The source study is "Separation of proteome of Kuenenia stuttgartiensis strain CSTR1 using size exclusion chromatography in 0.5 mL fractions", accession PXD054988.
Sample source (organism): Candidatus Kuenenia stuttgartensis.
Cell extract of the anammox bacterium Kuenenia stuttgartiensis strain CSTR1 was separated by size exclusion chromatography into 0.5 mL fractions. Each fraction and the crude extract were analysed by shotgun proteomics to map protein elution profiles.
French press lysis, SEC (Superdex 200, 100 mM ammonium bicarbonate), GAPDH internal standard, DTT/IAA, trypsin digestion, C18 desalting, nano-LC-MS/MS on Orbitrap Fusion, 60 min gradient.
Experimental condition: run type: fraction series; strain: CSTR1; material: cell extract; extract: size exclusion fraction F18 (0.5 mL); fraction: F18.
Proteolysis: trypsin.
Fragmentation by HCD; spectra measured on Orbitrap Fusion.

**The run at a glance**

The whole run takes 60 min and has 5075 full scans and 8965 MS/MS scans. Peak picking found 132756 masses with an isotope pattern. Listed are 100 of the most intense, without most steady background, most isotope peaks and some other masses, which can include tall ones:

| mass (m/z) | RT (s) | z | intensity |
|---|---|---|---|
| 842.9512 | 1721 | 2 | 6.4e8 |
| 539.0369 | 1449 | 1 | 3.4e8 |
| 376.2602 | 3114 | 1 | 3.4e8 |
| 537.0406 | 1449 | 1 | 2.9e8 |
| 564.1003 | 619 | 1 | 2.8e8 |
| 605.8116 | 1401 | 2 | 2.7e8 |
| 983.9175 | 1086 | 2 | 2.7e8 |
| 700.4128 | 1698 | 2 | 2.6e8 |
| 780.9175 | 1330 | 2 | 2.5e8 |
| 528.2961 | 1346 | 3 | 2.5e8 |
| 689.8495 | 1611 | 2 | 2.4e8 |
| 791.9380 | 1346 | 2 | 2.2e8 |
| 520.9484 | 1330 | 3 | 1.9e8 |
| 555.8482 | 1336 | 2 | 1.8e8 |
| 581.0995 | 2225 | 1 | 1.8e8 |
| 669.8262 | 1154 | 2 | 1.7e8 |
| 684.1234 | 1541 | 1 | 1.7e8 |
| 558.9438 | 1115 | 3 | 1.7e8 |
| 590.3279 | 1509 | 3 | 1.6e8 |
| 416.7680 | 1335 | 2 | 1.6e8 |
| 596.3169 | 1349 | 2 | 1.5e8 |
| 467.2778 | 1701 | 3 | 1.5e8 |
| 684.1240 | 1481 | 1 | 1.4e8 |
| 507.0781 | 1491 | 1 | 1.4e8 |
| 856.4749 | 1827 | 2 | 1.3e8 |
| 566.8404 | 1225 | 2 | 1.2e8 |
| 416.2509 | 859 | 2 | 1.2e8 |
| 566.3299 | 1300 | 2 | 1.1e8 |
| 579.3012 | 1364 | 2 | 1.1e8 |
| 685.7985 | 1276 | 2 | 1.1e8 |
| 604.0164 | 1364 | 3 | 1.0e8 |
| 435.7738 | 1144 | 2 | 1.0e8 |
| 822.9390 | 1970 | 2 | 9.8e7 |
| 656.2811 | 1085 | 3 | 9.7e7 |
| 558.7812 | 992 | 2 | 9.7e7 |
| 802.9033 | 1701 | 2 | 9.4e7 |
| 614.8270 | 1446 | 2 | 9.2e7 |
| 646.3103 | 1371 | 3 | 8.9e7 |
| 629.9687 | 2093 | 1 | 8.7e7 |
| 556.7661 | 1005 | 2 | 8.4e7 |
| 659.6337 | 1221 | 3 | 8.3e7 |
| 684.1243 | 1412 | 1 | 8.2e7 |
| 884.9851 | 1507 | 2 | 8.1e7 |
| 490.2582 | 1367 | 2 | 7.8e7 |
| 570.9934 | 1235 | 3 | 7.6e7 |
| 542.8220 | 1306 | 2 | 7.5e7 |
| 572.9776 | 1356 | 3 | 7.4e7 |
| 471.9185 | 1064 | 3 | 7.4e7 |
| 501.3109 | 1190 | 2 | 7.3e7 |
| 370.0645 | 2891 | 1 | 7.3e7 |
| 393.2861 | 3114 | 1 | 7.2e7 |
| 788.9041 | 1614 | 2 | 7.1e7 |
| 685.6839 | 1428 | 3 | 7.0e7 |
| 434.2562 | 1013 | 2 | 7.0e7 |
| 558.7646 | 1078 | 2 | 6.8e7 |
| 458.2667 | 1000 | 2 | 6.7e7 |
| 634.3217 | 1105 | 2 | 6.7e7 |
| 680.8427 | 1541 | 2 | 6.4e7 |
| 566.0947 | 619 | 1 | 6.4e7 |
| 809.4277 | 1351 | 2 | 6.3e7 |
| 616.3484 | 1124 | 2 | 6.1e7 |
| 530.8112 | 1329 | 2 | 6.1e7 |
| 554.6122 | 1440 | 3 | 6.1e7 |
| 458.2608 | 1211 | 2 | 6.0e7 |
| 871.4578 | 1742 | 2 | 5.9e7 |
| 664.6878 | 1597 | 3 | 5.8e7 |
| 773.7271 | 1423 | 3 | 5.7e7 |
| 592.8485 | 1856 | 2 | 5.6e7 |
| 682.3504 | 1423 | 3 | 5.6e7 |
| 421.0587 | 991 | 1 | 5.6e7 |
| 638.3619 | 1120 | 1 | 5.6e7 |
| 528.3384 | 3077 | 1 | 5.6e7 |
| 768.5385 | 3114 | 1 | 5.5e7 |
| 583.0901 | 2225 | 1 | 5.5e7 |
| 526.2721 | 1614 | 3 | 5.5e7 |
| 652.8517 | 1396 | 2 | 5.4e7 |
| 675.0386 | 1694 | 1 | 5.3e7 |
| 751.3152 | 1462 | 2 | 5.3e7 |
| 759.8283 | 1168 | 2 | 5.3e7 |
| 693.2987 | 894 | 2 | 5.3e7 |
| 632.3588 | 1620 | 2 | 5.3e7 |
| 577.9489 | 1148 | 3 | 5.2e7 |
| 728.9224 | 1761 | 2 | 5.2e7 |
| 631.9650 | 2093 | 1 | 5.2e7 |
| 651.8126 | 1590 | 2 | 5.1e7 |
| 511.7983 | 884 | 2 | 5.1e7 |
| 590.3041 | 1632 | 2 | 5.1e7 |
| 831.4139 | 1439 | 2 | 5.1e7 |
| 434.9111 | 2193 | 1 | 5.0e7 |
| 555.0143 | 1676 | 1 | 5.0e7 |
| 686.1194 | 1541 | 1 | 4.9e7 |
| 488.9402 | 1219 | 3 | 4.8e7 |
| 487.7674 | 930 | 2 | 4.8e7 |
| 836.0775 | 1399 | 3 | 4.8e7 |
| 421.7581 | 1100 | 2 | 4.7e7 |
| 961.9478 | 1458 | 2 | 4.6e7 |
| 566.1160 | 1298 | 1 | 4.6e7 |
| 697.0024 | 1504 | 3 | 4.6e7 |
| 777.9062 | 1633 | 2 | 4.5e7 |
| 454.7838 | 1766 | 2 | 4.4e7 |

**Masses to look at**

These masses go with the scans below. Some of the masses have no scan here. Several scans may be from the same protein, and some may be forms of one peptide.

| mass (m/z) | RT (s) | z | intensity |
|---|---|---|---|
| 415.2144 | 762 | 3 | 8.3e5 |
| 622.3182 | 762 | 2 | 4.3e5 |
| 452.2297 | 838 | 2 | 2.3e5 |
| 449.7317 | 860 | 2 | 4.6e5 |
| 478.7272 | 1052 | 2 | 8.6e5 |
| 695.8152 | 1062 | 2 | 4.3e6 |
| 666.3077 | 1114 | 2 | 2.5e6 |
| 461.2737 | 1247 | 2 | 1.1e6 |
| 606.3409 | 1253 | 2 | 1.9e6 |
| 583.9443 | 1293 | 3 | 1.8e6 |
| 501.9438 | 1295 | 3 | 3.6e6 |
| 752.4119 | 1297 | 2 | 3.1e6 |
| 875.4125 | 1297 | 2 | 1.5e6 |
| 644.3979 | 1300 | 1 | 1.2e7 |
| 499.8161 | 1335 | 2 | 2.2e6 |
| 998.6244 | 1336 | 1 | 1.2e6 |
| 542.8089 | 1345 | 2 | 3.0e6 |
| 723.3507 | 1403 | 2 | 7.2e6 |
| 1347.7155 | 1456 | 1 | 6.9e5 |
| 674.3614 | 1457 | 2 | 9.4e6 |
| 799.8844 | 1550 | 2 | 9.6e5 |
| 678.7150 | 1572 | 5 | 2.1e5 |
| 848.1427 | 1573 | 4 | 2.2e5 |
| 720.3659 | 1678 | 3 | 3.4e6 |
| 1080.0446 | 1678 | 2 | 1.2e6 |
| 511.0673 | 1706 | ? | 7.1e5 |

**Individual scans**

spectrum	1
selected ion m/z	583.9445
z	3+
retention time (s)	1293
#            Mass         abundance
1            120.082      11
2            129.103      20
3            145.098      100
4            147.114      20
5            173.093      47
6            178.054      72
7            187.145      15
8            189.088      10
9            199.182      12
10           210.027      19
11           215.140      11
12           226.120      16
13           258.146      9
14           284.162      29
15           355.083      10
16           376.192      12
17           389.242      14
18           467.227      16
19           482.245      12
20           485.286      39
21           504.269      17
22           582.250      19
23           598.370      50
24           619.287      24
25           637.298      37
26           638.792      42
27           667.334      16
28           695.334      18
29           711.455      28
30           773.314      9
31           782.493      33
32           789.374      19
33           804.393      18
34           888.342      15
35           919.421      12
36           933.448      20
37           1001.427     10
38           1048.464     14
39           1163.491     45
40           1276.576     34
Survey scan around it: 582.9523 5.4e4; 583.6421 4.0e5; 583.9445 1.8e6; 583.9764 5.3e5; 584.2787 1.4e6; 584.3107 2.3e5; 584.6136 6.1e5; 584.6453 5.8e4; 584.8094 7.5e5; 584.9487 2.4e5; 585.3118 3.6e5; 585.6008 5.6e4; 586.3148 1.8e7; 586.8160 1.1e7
Peak assignments: 147.114 is y1 +K; 389.242 is y3 +LE; 504.269 is y4 +D; 667.334 is y5 +Y; 804.393 is y6 +H; 919.421 is y7 +D; 1048.464 is y8 +E; 1163.491 is y9 +D; 582.250 is y9 2+; 1276.576 is y10 +L; 638.792 is y10 2+; 695.334 is y11 2+ +I; 789.374 is y13 2+ +ST; 173.093 is b2 +TA; 129.103 is y1-H2O; 258.146 is y2-H2O; 145.098 is a2; 187.145 is int. TI-CO; 189.088 is int. ST; 215.140 is int. TI
Candidates, best first:
#1 TASTILDEDHYDLEK, high, 99%
From: Lon protease (lon, Q1PXW3, Kuenenia stuttgartiensis)

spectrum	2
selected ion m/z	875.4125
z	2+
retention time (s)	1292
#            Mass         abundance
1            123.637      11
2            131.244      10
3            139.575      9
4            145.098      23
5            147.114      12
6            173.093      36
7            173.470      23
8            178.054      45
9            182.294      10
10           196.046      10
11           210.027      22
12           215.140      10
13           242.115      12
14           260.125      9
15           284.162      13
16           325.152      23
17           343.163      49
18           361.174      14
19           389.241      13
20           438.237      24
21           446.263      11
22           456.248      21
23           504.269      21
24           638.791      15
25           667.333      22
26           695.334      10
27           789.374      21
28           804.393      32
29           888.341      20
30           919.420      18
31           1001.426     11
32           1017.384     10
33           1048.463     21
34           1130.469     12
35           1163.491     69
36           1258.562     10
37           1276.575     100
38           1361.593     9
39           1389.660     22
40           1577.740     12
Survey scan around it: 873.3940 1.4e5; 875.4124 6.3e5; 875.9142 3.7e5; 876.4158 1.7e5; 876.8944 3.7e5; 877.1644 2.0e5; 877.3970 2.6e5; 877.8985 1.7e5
Same neutral mass as scan 1, at another charge and at about the same time. Recurring here: scan 1's y6, y7, y8, y9, y10, y10 2+, y11 2+ and y13 2+.
Peak assignments: 147.114 is y1 +K; 389.241 is y3 +LE; 504.269 is y4 +D; 667.333 is y5 +Y; 804.393 is y6 +H; 919.420 is y7 +D; 1048.463 is y8 +E; 1163.491 is y9 +D; 1276.575 is y10 +L; 638.791 is y10 2+; 1389.660 is y11 +I; 695.334 is y11 2+; 1577.740 is y13 +ST; 789.374 is y13 2+; 173.093 is b2 +TA; 260.125 is b3 +S; 361.174 is b4 +T; 1361.593 is b12; 1258.562 is y10-H2O; 242.115 is b3-H2O; 343.163 is b4-H2O; 456.248 is b5-H2O; 145.098 is a2; 215.140 is int. TI
Candidates, best first:
#1 TASTILDEDHYDLEK, high, 99%
From: Lon protease (lon, Q1PXW3, Kuenenia stuttgartiensis)

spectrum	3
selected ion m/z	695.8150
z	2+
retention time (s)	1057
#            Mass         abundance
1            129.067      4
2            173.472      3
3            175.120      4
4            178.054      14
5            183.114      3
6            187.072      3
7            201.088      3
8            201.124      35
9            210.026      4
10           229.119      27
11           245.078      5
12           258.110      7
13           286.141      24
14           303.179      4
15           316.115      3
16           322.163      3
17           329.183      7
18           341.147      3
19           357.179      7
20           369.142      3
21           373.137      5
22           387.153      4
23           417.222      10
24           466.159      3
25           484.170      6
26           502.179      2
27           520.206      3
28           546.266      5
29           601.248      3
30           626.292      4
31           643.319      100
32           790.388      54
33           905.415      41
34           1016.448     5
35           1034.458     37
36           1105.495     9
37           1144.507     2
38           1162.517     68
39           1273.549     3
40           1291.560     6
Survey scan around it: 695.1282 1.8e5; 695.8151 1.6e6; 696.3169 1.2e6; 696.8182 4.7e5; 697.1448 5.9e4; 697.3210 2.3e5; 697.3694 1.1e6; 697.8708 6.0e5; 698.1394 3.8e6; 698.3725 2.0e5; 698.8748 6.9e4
Peak assignments: 175.120 is y1 +R; 303.179 is y2 +Q; 546.266 is y5 +GGE; 643.319 is y6 +P; 322.163 is y6 2+; 626.292 is y6-NH3; 341.147 is int. PGGE
Candidates, best first:
#1 EEPYTQPGGEQR, low, 50%
#2 anything else, low, 50%
From: Cupin domain protein (KsCSTR_00720, Q1PV69, Kuenenia stuttgartiensis), if the peptide is right

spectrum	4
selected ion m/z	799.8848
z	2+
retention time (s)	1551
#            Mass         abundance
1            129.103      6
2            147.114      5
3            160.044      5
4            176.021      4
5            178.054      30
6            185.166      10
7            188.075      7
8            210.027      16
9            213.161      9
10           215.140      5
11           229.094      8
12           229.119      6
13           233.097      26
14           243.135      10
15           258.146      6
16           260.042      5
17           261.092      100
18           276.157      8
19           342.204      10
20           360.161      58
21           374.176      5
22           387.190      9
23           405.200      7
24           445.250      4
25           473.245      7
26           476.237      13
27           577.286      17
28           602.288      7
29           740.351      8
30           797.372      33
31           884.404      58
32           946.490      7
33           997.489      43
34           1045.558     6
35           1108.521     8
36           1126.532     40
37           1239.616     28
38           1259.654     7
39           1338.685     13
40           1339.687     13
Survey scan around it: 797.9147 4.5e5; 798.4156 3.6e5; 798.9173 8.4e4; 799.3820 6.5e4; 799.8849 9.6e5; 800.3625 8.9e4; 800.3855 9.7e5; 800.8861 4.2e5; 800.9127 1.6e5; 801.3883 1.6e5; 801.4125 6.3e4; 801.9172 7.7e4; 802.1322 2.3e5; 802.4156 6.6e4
Peak assignments: 147.114 is y1 +K; 276.157 is y2 +E; 405.200 is y3 +E; 476.237 is y4 +A; 577.286 is y5 +T; 740.351 is y6 +Y; 797.372 is y7 +G; 884.404 is y8 +S; 997.489 is y9 +L; 1126.532 is y10 +E; 1239.616 is y11 +L; 1338.685 is y12 +V; 261.092 is b2 +ME; 360.161 is b3 +V; 473.245 is b4 +L; 602.288 is b5 +E; 129.103 is y1-H2O; 258.146 is y2-H2O; 387.190 is y3-H2O; 1108.521 is y10-H2O; 233.097 is a2; 445.250 is a4; 185.166 is int. VL-CO; 213.161 is int. VL; 215.140 is int. LE-CO; 229.119 is int. EV; 243.135 is int. LE; 342.204 is int. EVL; 1339.687 is y12 isotope
Candidates, best first:
#1 MEVLELSGYTAEEK, high, 99%
From: Lon protease (lon, Q1PXW3, Kuenenia stuttgartiensis)

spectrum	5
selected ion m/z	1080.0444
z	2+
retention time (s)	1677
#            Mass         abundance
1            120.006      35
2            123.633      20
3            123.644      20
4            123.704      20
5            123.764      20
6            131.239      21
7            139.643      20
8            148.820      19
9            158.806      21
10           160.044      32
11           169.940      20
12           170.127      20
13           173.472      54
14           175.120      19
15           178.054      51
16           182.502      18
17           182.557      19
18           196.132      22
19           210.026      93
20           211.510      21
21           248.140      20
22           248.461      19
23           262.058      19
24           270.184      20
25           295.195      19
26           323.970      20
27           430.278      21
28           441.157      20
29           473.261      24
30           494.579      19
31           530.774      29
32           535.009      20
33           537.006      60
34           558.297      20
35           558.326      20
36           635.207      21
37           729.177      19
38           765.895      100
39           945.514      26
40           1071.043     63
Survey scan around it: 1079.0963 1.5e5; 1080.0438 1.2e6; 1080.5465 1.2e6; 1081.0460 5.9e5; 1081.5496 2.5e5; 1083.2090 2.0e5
Peak assignments: 175.120 is y1 +R; 430.278 is y4 +ALA; 945.514 is y8; 530.774 is y9 2+ +D; 765.895 is y13 2+; 1071.043 is precursor-H2O 2+
Candidates, best first:
#1 ISAIEDIIEDDRETEALAR, fairly high, 90%
From: Lon protease (lon, Q1PXW3, Kuenenia stuttgartiensis)

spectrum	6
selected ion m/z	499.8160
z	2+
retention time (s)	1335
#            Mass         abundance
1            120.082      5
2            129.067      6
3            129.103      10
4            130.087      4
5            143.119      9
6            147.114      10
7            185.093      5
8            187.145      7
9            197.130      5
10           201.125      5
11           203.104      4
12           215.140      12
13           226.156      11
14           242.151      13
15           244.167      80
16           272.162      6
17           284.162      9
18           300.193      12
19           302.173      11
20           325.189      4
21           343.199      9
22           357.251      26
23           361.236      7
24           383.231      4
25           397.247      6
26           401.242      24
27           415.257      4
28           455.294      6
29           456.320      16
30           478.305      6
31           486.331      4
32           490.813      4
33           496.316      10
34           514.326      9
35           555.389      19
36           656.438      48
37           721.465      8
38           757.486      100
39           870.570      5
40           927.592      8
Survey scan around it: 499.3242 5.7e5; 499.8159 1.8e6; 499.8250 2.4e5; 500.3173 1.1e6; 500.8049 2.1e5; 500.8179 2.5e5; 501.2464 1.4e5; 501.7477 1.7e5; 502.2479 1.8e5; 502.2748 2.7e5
Peak assignments: 147.114 is y1 +K; 244.167 is y2 +P; 357.251 is y3 +L; 456.320 is y4 +V; 555.389 is y5 +V; 656.438 is y6 +T; 757.486 is y7 +T; 870.570 is y8 +I; 927.592 is y9 +G; 129.067 is b2 +AG; 242.151 is b3 +I; 343.199 is b4 +T; 129.103 is y1-H2O; 130.087 is y1-NH3; 226.156 is y2-H2O; 455.294 is y9-H2O 2+; 325.189 is b4-H2O; 490.813 is precursor-H2O 2+; 185.093 is int. TT-H2O; 187.145 is int. IT-CO; 197.130 is int. IT-H2O; 201.125 is int. TV; 203.104 is int. TT; 215.140 is int. IT; 272.162 is int. GIT; 284.162 is int. TTV-H2O; 300.193 is int. TVV; 302.173 is int. TTV; 401.242 is int. TTVV; 415.257 is int. ITTV
Candidates, best first:
#1 AGITTVVLPK, high, 99%
From: Lon protease (lon, Q1PXW3, Kuenenia stuttgartiensis)

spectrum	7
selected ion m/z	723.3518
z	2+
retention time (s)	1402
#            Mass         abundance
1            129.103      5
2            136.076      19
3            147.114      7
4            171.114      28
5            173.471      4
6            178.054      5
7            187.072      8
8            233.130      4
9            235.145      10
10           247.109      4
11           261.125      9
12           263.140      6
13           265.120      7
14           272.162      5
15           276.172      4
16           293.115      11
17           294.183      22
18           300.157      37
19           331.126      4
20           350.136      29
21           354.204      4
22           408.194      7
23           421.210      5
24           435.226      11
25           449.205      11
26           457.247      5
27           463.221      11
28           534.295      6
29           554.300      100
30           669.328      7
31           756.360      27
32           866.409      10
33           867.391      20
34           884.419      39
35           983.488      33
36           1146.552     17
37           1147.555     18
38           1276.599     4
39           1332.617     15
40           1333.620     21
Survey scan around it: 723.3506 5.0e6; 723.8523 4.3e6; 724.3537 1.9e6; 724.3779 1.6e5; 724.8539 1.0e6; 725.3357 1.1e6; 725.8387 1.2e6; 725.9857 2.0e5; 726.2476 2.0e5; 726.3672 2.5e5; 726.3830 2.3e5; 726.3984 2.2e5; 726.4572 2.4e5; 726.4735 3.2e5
Peak assignments: 147.114 is y1 +K; 294.183 is y2 +F; 457.247 is y3 +Y; 554.300 is y4 +P; 669.328 is y5 +D; 756.360 is y6 +S; 884.419 is y7 +Q; 983.488 is y8 +V; 1146.552 is y9 +Y; 1332.617 is y11 +GE; 171.114 is b2 +IG; 300.157 is b3 +E; 463.221 is b4 +Y; 129.103 is y1-H2O; 276.172 is y2-H2O; 866.409 is y7-H2O; 867.391 is y7-NH3; 272.162 is a3; 435.226 is a4; 187.072 is int. GE; 233.130 is int. PY-CO; 235.145 is int. YV-CO; 261.125 is int. PY; 263.140 is int. YV; 265.120 is int. EY-CO; 293.115 is int. EY; 331.126 is int. QSD; 350.136 is int. GEY; 408.194 is int. PYF; 449.205 is int. GEYV; 136.076 is Imm-Y; 1147.555 is y9 isotope; 1333.620 is y11 isotope
Candidates, best first:
#1 IGEYVQSDPYFK, high, 99%
From: Lon protease (lon, Q1PXW3, Kuenenia stuttgartiensis)

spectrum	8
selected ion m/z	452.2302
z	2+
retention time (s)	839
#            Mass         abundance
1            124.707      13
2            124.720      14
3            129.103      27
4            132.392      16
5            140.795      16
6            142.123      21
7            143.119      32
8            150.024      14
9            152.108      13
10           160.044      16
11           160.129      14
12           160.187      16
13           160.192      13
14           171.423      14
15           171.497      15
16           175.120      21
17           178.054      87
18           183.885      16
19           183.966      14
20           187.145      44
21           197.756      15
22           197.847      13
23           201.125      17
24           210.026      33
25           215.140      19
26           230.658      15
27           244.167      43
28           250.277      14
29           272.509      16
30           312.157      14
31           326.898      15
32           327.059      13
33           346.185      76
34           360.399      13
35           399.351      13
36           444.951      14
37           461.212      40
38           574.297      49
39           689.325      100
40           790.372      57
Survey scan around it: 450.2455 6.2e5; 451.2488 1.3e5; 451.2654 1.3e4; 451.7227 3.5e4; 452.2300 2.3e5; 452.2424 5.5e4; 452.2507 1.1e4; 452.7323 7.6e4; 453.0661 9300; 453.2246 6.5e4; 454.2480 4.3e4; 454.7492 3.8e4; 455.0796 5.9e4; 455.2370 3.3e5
Peak assignments: 175.120 is y1 +R; 574.297 is y5; 689.325 is y6 +D; 790.372 is y7 +T; 215.140 is b2 +IT; 312.157 is b3-H2O; 187.145 is a2
Candidates, best first:
#1 ITDVGENR, fairly high, 95%
From: Cupin domain protein (KsCSTR_00720, Q1PV69, Kuenenia stuttgartiensis)

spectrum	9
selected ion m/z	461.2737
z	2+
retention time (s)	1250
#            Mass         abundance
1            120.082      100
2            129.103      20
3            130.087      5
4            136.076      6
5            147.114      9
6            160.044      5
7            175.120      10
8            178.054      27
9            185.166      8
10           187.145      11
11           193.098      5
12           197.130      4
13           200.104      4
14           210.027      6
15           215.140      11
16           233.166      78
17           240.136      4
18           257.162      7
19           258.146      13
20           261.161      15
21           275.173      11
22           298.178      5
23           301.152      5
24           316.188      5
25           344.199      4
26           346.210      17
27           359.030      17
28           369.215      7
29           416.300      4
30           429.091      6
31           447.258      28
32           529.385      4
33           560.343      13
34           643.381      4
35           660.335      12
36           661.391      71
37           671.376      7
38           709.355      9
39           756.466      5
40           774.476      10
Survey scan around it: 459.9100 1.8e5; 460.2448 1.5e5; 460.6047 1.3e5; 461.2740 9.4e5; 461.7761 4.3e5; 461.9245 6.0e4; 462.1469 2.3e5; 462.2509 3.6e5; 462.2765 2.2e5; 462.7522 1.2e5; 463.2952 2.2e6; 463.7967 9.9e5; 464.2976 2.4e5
Peak assignments: 147.114 is y1 +K; 275.173 is y2 +Q; 346.210 is y3 +A; 447.258 is y4 +T; 560.343 is y5 +L; 661.391 is y6 +T; 774.476 is y7 +L; 261.161 is b2 +FL; 129.103 is y1-H2O; 130.087 is y1-NH3; 257.162 is y2-H2O; 258.146 is y2-NH3; 643.381 is y6-H2O; 756.466 is y7-H2O; 344.199 is b3-H2O; 233.166 is a2; 187.145 is int. LT-CO; 197.130 is int. LT-H2O; 200.104 is int. AQ; 215.140 is int. LT; 298.178 is int. TLT-H2O; 301.152 is int. TAQ; 316.188 is int. TLT; 120.082 is Imm-F
Candidates, best first:
#1 FLTLTAQK, high, 99%
From: Lon protease (lon, Q1PXW3, Kuenenia stuttgartiensis)

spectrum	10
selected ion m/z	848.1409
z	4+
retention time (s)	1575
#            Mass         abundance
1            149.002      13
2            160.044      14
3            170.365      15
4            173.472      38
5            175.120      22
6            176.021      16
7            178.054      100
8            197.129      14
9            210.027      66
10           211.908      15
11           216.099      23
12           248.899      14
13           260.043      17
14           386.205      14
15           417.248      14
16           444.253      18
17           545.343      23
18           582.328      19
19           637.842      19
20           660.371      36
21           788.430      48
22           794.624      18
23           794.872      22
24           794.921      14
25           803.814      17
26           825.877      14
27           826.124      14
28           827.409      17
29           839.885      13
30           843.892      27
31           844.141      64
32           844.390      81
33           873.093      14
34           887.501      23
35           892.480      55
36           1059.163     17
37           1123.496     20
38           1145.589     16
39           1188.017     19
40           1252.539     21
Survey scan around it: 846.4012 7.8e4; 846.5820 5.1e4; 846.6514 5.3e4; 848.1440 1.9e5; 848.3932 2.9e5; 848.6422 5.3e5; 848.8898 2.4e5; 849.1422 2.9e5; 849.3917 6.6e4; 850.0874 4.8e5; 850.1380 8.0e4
Peak assignments: 175.120 is y1 +R; 417.248 is y3 +IE; 545.343 is y4 +K; 660.371 is y5 +D; 788.430 is y6 +Q; 887.501 is y7 +V; 444.253 is y7 2+; 1145.589 is y9 +EE; 892.480 is y15 2+; 216.099 is b2 +TN; 803.814 is b14 2+; 386.205 is y6-NH3 2+; 843.892 is precursor-NH3 4+; 844.141 is precursor-NH3 4+ isotope; 844.390 is precursor-NH3 4+ 2nd isotope
Candidates, best first:
#1 TNSENNNHGEDQEHPVLTVEEEVQDKIER, fairly high, 90%
From: Lon protease (lon, Q1PXW3, Kuenenia stuttgartiensis)

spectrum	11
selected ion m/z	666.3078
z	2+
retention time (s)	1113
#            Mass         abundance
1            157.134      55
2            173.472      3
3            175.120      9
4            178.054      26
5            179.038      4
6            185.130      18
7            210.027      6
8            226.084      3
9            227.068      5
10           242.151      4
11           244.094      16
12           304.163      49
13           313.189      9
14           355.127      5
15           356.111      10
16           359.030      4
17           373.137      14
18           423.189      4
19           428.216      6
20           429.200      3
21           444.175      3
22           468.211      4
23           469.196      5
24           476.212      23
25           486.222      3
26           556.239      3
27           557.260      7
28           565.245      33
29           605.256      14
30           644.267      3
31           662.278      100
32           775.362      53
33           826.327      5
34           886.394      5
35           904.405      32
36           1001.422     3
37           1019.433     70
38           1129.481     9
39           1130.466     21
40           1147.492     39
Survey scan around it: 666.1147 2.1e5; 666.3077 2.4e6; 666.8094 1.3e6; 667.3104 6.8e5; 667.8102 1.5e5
Peak assignments: 175.120 is y1 +R; 304.163 is y2 +E; 476.212 is y4 +GD; 605.256 is y5 +E; 662.278 is y6 +G; 775.362 is y7 +L; 904.405 is y8 +E; 1019.433 is y9 +D; 1147.492 is y10 +Q; 185.130 is b2 +AI; 313.189 is b3 +Q; 428.216 is b4 +D; 557.260 is b5 +E; 644.267 is y6-H2O; 886.394 is y8-H2O; 1001.422 is y9-H2O; 1129.481 is y10-H2O; 1130.466 is y10-NH3; 565.245 is y10-H2O 2+; 157.134 is a2; 242.151 is int. IQ; 244.094 is int. QD; 355.127 is int. QDE-H2O; 373.137 is int. QDE; 429.200 is int. ELGE; 486.222 is int. IQDE
Candidates, best first:
#1 AIQDELGEGDER, high, 99%
From: Lon protease (lon, Q1PXW3, Kuenenia stuttgartiensis)

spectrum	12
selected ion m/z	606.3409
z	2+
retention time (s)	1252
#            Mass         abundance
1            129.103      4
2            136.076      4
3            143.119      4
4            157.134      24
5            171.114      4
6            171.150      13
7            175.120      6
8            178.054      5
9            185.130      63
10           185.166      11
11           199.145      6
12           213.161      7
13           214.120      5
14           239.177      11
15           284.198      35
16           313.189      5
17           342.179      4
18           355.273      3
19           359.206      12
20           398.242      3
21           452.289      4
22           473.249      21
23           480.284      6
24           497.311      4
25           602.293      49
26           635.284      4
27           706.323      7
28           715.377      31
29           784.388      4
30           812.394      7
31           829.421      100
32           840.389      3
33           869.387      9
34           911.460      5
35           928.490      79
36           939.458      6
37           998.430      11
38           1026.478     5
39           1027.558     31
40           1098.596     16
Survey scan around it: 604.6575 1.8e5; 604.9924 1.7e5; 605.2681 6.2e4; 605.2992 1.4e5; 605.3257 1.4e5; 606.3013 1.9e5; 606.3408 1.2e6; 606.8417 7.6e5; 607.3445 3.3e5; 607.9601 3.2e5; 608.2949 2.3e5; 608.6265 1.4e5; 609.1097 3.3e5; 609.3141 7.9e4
Peak assignments: 175.120 is y1 +R; 359.206 is y3 +PS; 473.249 is y4 +N; 602.293 is y5 +E; 715.377 is y6 +I; 829.421 is y7 +N; 928.490 is y8 +V; 1027.558 is y9 +V; 1098.596 is y10 +A; 185.130 is b2 +IA; 284.198 is b3 +V; 497.311 is b5 +VN; 342.179 is y3-NH3; 812.394 is y7-NH3; 911.460 is y8-NH3; 480.284 is b5-NH3; 157.134 is a2; 143.119 is int. AV-CO; 171.114 is int. AV; 171.150 is int. VV-CO; 199.145 is int. VV; 214.120 is int. VN; 313.189 is int. VVN
Candidates, best first:
#1 IAVVNIENPSR, high, 99%
From: Lon protease (lon, Q1PXW3, Kuenenia stuttgartiensis)

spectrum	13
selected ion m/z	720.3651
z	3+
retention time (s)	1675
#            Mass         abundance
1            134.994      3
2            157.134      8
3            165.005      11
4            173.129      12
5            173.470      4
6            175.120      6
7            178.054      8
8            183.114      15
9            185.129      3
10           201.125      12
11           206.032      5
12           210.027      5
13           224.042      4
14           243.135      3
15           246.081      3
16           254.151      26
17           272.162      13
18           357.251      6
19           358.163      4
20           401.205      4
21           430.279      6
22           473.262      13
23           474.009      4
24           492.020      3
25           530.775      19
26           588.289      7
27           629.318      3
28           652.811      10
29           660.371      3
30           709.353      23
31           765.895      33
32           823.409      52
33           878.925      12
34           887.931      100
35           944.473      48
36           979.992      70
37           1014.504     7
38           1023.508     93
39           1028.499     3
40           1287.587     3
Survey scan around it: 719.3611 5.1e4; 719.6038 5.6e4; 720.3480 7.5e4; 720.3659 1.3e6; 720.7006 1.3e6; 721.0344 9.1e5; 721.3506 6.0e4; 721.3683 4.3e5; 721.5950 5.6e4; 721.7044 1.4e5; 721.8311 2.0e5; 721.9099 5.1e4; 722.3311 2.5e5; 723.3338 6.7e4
The same neutral mass as scan 5, in a different charge state and at about the same time. Recurring here: that scan's y1, y4, y9 2+ and y13 2+.
Peak assignments: 175.120 is y1 +R; 430.279 is y4 +ALA; 660.371 is y6 +TE; 473.262 is y8 2+ +RE; 530.775 is y9 2+ +D; 588.289 is y10 2+ +D; 652.811 is y11 2+ +E; 709.353 is y12 2+ +I; 765.895 is y13 2+ +I; 823.409 is y14 2+ +D; 887.931 is y15 2+ +E; 944.473 is y16 2+ +I; 979.992 is y17 2+ +A; 1023.508 is y18 2+ +S; 201.125 is b2 +IS; 272.162 is b3 +A; 629.318 is b6 +IED; 1287.587 is y11-NH3; 878.925 is y15-H2O 2+; 1014.504 is y18-H2O 2+; 183.114 is b2-H2O; 254.151 is b3-H2O; 173.129 is a2; 157.134 is int. AI-CO; 185.129 is int. AI; 243.135 is int. IE; 358.163 is int. IED; 401.205 is int. SAIE
Candidates, best first:
#1 ISAIEDIIEDDRETEALAR, high, 99%
From: Lon protease (lon, Q1PXW3, Kuenenia stuttgartiensis)

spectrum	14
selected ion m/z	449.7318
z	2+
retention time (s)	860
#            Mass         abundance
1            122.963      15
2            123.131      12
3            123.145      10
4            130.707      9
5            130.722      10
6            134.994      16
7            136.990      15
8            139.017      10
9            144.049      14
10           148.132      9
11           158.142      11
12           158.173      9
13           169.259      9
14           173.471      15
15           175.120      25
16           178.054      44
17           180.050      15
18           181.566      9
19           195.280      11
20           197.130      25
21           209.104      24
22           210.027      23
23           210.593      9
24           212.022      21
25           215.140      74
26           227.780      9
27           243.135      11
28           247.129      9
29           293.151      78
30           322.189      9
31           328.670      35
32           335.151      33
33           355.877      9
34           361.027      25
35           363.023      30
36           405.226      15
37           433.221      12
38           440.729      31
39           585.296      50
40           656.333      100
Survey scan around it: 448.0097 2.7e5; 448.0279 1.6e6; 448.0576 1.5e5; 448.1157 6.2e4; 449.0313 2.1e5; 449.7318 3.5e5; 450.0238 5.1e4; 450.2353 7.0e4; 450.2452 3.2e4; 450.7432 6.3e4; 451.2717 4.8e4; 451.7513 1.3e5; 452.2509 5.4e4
Peak assignments: 175.120 is y1 +R; 335.151 is y2 +C(cam); 585.296 is y4 +HL; 293.151 is y4 2+; 656.333 is y5 +A; 328.670 is y5 2+; 243.135 is b2 +EI; 433.221 is b4-H2O; 215.140 is a2; 440.729 is precursor-H2O 2+; 209.104 is int. AH; 322.189 is int. IAH
Candidates, best first:
#1 EIAHLC(cam)R, fairly high, 85%
#2 anything else, very low, 15%
From: Lon protease (lon, Q1PXW3, Kuenenia stuttgartiensis)

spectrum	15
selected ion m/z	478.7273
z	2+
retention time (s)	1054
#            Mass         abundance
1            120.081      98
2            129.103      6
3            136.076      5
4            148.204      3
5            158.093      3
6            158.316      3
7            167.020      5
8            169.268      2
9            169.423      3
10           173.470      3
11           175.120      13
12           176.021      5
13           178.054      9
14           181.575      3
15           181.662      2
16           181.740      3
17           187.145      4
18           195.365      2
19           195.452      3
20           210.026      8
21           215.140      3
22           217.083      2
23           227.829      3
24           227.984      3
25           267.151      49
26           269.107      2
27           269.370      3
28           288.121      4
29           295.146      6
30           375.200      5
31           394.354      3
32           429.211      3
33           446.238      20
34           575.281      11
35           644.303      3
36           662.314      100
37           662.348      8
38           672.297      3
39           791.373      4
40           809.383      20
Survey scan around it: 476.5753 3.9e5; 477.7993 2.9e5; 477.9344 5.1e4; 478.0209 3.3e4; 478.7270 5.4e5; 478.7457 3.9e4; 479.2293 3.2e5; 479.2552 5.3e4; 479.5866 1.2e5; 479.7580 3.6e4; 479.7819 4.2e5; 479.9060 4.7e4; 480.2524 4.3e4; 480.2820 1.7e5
Peak assignments: 175.120 is y1 +R; 375.200 is y3 +AE; 446.238 is y4 +A; 575.281 is y5 +E; 662.314 is y6 +S; 809.383 is y7 +F; 295.146 is b2 +FF; 158.093 is y1-NH3; 429.211 is y4-NH3; 644.303 is y6-H2O; 791.373 is y7-H2O; 267.151 is a2; 217.083 is int. SE; 288.121 is int. SEA; 120.081 is Imm-F
Candidates, best first:
#1 FFSEAAER, high, 99%
From: Lon protease (lon, Q1PXW3, Kuenenia stuttgartiensis)

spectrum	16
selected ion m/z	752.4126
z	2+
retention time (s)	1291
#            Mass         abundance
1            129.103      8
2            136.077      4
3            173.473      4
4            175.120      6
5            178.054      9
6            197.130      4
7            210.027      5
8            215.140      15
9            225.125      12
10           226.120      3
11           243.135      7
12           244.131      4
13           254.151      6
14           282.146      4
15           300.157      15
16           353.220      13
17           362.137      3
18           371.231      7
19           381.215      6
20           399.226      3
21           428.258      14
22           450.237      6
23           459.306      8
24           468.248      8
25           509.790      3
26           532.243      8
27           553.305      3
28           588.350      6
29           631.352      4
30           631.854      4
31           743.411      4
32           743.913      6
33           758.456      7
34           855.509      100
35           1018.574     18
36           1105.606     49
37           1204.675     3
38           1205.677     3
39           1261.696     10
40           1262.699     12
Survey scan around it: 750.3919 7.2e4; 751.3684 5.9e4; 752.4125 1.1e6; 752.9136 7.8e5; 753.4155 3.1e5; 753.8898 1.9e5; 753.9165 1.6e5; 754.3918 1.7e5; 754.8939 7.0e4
Peak assignments: 175.120 is y1 +R; 459.306 is y4 +GVK; 588.350 is y5 +E; 758.456 is y7 +GI; 855.509 is y8 +P; 428.258 is y8 2+; 1018.574 is y9 +Y; 509.790 is y9 2+; 1105.606 is y10 +S; 553.305 is y10 2+; 1204.675 is y11 +V; 1261.696 is y12 +G; 631.352 is y12 2+; 243.135 is b2 +EL; 300.157 is b3 +G; 399.226 is b4 +V; 225.125 is b2-H2O; 282.146 is b3-H2O; 381.215 is b4-H2O; 468.248 is b5-H2O; 215.140 is a2; 371.231 is a4; 743.411 is precursor-H2O 2+; 226.120 is int. GVS-H2O; 244.131 is int. GVS; 136.077 is Imm-Y; 631.854 is y12 2+ isotope; 743.913 is precursor-H2O 2+ isotope; 1205.677 is y11 isotope; 1262.699 is y12 isotope
Candidates, best first:
#1 ELGVSYPGIEGVKR, high, 99%
From: Putative dTDP-glucose 4,6-dehydratase (spcE, Q1Q652, Kuenenia stuttgartiensis)

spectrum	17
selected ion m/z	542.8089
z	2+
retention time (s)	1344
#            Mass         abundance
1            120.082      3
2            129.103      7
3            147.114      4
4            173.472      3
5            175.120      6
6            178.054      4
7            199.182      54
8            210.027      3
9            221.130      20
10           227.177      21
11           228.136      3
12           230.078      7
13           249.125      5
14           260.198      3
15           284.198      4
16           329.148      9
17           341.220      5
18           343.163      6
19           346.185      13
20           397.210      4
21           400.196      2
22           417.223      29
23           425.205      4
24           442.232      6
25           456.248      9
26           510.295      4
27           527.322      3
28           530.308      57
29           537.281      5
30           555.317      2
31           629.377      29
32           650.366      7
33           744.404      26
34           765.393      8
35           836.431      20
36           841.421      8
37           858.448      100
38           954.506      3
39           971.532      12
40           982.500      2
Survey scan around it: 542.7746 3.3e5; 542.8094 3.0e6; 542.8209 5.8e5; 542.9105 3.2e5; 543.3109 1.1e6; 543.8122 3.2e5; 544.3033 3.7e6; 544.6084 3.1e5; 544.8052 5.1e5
Peak assignments: 175.120 is y1 +R; 346.185 is y3 +GN; 417.223 is y4 +A; 530.308 is y5 +L; 629.377 is y6 +V; 744.404 is y7 +D; 858.448 is y8 +N; 971.532 is y9 +L; 227.177 is b2 +LL; 341.220 is b3 +N; 456.248 is b4 +D; 555.317 is b5 +V; 400.196 is y4-NH3; 841.421 is y8-NH3; 954.506 is y9-NH3; 199.182 is a2; 527.322 is a5; 228.136 is int. LN; 230.078 is int. ND; 284.198 is int. VLA; 329.148 is int. NDV; 343.163 is int. LND; 442.232 is int. LNDV
Candidates, best first:
#1 LLNDVLAGNR, high, 99%
From: Lon protease (lon, Q1PXW3, Kuenenia stuttgartiensis)
Probably mixed in: TFADLYAQR [z=2] - 249.125 is b2; 537.281 is y4; 650.366 is y5; 765.393 is y6; 836.431 is y7

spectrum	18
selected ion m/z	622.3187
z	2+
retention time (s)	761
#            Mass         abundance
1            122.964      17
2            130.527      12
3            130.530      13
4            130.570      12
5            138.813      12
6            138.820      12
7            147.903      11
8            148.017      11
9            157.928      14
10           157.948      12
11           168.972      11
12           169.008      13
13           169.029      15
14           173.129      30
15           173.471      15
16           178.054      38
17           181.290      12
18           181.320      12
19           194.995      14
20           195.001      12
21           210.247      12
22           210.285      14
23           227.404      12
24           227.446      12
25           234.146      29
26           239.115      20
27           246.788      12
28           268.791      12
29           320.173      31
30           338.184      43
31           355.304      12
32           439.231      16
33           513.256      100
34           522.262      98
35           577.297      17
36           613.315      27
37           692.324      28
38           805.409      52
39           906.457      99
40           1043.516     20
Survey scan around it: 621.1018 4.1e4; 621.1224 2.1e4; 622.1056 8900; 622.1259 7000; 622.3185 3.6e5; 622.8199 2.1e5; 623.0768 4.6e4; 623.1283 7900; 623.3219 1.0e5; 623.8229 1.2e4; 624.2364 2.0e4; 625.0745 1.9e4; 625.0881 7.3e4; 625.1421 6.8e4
Peak assignments: 234.146 is y2 +SK; 577.297 is y5 +NTQ; 692.324 is y6 +D; 805.409 is y7 +I; 906.457 is y8 +T; 1043.516 is y9 +H; 522.262 is y9 2+; 338.184 is b3 +SIH; 439.231 is b4 +T; 513.256 is y9-H2O 2+; 320.173 is b3-H2O; 173.129 is a2; 613.315 is precursor-H2O 2+; 239.115 is int. HT
Candidates, best first:
#1 SIHTIDNTQSK, high, 99%
From: Putative dTDP-glucose 4,6-dehydratase (spcE, Q1Q652, Kuenenia stuttgartiensis)

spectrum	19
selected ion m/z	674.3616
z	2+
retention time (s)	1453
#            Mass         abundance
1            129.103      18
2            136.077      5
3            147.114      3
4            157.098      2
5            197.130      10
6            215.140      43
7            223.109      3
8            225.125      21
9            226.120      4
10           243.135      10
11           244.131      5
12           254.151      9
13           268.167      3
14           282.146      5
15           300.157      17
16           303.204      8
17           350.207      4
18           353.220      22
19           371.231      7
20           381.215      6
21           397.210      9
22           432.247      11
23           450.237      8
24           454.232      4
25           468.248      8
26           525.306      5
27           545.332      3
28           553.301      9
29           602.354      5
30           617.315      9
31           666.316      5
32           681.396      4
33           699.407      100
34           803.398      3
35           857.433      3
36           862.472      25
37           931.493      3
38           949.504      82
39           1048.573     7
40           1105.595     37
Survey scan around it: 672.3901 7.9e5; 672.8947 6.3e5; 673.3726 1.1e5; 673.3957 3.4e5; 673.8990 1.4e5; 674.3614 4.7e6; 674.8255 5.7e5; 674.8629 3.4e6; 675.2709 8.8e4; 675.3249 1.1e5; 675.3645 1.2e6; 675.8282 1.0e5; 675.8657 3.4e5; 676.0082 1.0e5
Against scan 16, the neutral mass is about 156.10 Da lighter. The peaks in common include that scan's b2 and b3. Shifted by that mass, divided by the ion's charge: that scan's y4 to 303.204 (y3 here), y5 to 432.247 (y4 here), y7 to 602.354 (y6 here), y8 to 699.407 (y7 here), y8 2+ to 350.207 (y7 2+ here).
Peak assignments: 147.114 is y1 +K; 303.204 is y3 +GV; 432.247 is y4 +E; 545.332 is y5 +I; 602.354 is y6 +G; 699.407 is y7 +P; 350.207 is y7 2+; 862.472 is y8 +Y; 949.504 is y9 +S; 1048.573 is y10 +V; 1105.595 is y11 +G; 553.301 is y11 2+; 243.135 is b2 +EL; 300.157 is b3 +G; 803.398 is b8; 129.103 is y1-H2O; 681.396 is y7-H2O; 931.493 is y9-H2O; 225.125 is b2-H2O; 282.146 is b3-H2O; 381.215 is b4-H2O; 468.248 is b5-H2O; 215.140 is a2; 157.098 is int. GV; 226.120 is int. GVS-H2O; 244.131 is int. GVS; 268.167 is int. PGI; 397.210 is int. PGIE; 454.232 is int. PGIEG; 136.077 is Imm-Y
Candidates, best first:
#1 ELGVSYPGIEGVK, high, 99%
From: Putative dTDP-glucose 4,6-dehydratase (spcE, Q1Q652, Kuenenia stuttgartiensis)

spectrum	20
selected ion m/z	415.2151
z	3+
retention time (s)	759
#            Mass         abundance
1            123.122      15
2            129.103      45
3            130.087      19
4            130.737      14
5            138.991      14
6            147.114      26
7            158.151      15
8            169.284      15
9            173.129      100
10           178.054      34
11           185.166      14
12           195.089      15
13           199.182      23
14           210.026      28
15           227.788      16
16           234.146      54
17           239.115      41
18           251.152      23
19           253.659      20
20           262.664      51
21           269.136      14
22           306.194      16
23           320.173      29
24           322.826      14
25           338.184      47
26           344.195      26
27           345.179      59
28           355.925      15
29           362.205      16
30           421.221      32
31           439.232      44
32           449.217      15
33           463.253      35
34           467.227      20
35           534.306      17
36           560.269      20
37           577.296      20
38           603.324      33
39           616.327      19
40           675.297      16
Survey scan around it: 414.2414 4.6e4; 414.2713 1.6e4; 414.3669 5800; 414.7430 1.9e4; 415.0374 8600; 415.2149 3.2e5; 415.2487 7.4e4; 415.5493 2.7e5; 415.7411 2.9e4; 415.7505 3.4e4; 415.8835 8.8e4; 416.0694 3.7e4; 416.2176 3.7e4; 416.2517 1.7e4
Same neutral mass as scan 18, in a different charge state and at about the same time. Recurring here: scan 18's b3, b4, y2 and y5.
Peak assignments: 147.114 is y1 +K; 234.146 is y2 +S; 362.205 is y3 +Q; 463.253 is y4 +T; 577.296 is y5 +N; 338.184 is b3 +SIH; 439.232 is b4 +T; 129.103 is y1-H2O; 130.087 is y1-NH3; 344.195 is y3-H2O; 345.179 is y3-NH3; 560.269 is y5-NH3; 675.297 is y6-NH3; 320.173 is b3-H2O; 421.221 is b4-H2O; 534.306 is b5-H2O; 173.129 is a2; 239.115 is int. HT; 251.152 is int. IH; 467.227 is int. HTID
Candidates, best first:
#1 SIHTIDNTQSK, high, 99%
From: Putative dTDP-glucose 4,6-dehydratase (spcE, Q1Q652, Kuenenia stuttgartiensis)

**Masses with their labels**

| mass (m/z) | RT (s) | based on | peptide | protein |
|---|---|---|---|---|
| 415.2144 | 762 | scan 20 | SIHTIDNTQSK | spcE |
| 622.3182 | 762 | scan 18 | SIHTIDNTQSK | spcE |
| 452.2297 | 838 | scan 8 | ITDVGENR | Cupin domain protein (Q1PV69) |
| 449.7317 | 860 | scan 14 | EIAHLC(cam)R | lon |
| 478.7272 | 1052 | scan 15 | FFSEAAER | lon |
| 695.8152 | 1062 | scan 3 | EEPYTQPGGEQR (uncertain) | Cupin domain protein (Q1PV69), if the peptide is right |
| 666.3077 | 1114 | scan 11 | AIQDELGEGDER | lon |
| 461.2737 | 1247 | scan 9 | FLTLTAQK | lon |
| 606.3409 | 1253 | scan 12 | IAVVNIENPSR | lon |
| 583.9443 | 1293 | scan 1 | TASTILDEDHYDLEK | lon |
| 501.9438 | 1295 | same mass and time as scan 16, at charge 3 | ELGVSYPGIEGVKR | spcE |
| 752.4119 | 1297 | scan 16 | ELGVSYPGIEGVKR | spcE |
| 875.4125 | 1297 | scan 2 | TASTILDEDHYDLEK | lon |
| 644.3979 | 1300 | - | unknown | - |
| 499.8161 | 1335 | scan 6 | AGITTVVLPK | lon |
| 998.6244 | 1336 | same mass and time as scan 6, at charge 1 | AGITTVVLPK | lon |
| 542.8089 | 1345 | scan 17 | LLNDVLAGNR | lon |
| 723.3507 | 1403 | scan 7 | IGEYVQSDPYFK | lon |
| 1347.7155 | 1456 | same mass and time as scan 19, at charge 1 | ELGVSYPGIEGVK | spcE |
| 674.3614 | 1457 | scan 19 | ELGVSYPGIEGVK | spcE |
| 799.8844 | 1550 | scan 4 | MEVLELSGYTAEEK | lon |
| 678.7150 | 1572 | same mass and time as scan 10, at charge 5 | TNSENNNHGEDQEHPVLTVEEEVQDKIER | lon |
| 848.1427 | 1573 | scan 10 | TNSENNNHGEDQEHPVLTVEEEVQDKIER | lon |
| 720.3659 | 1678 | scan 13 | ISAIEDIIEDDRETEALAR | lon |
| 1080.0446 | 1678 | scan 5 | ISAIEDIIEDDRETEALAR | lon |
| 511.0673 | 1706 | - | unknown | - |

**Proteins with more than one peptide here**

- Scans 1, 2, 4, 5, 6, 7, 9, 10, 11, 12, 13, 14, 15 and 17: 12 peptides of Lon protease (lon, Q1PXW3, Kuenenia stuttgartiensis). These scans cover residues 2-30, 65-82, 126-137, 140-158, 180-190, 262-273, 341-355, 512-525, 574-580, 610-617 and 755-764 of its 805 residues.
- Scans 16, 18, 19 and 20: 3 peptides of Putative dTDP-glucose 4,6-dehydratase (spcE, Q1Q652, Kuenenia stuttgartiensis). These scans cover residues 283-307 of its 316 residues.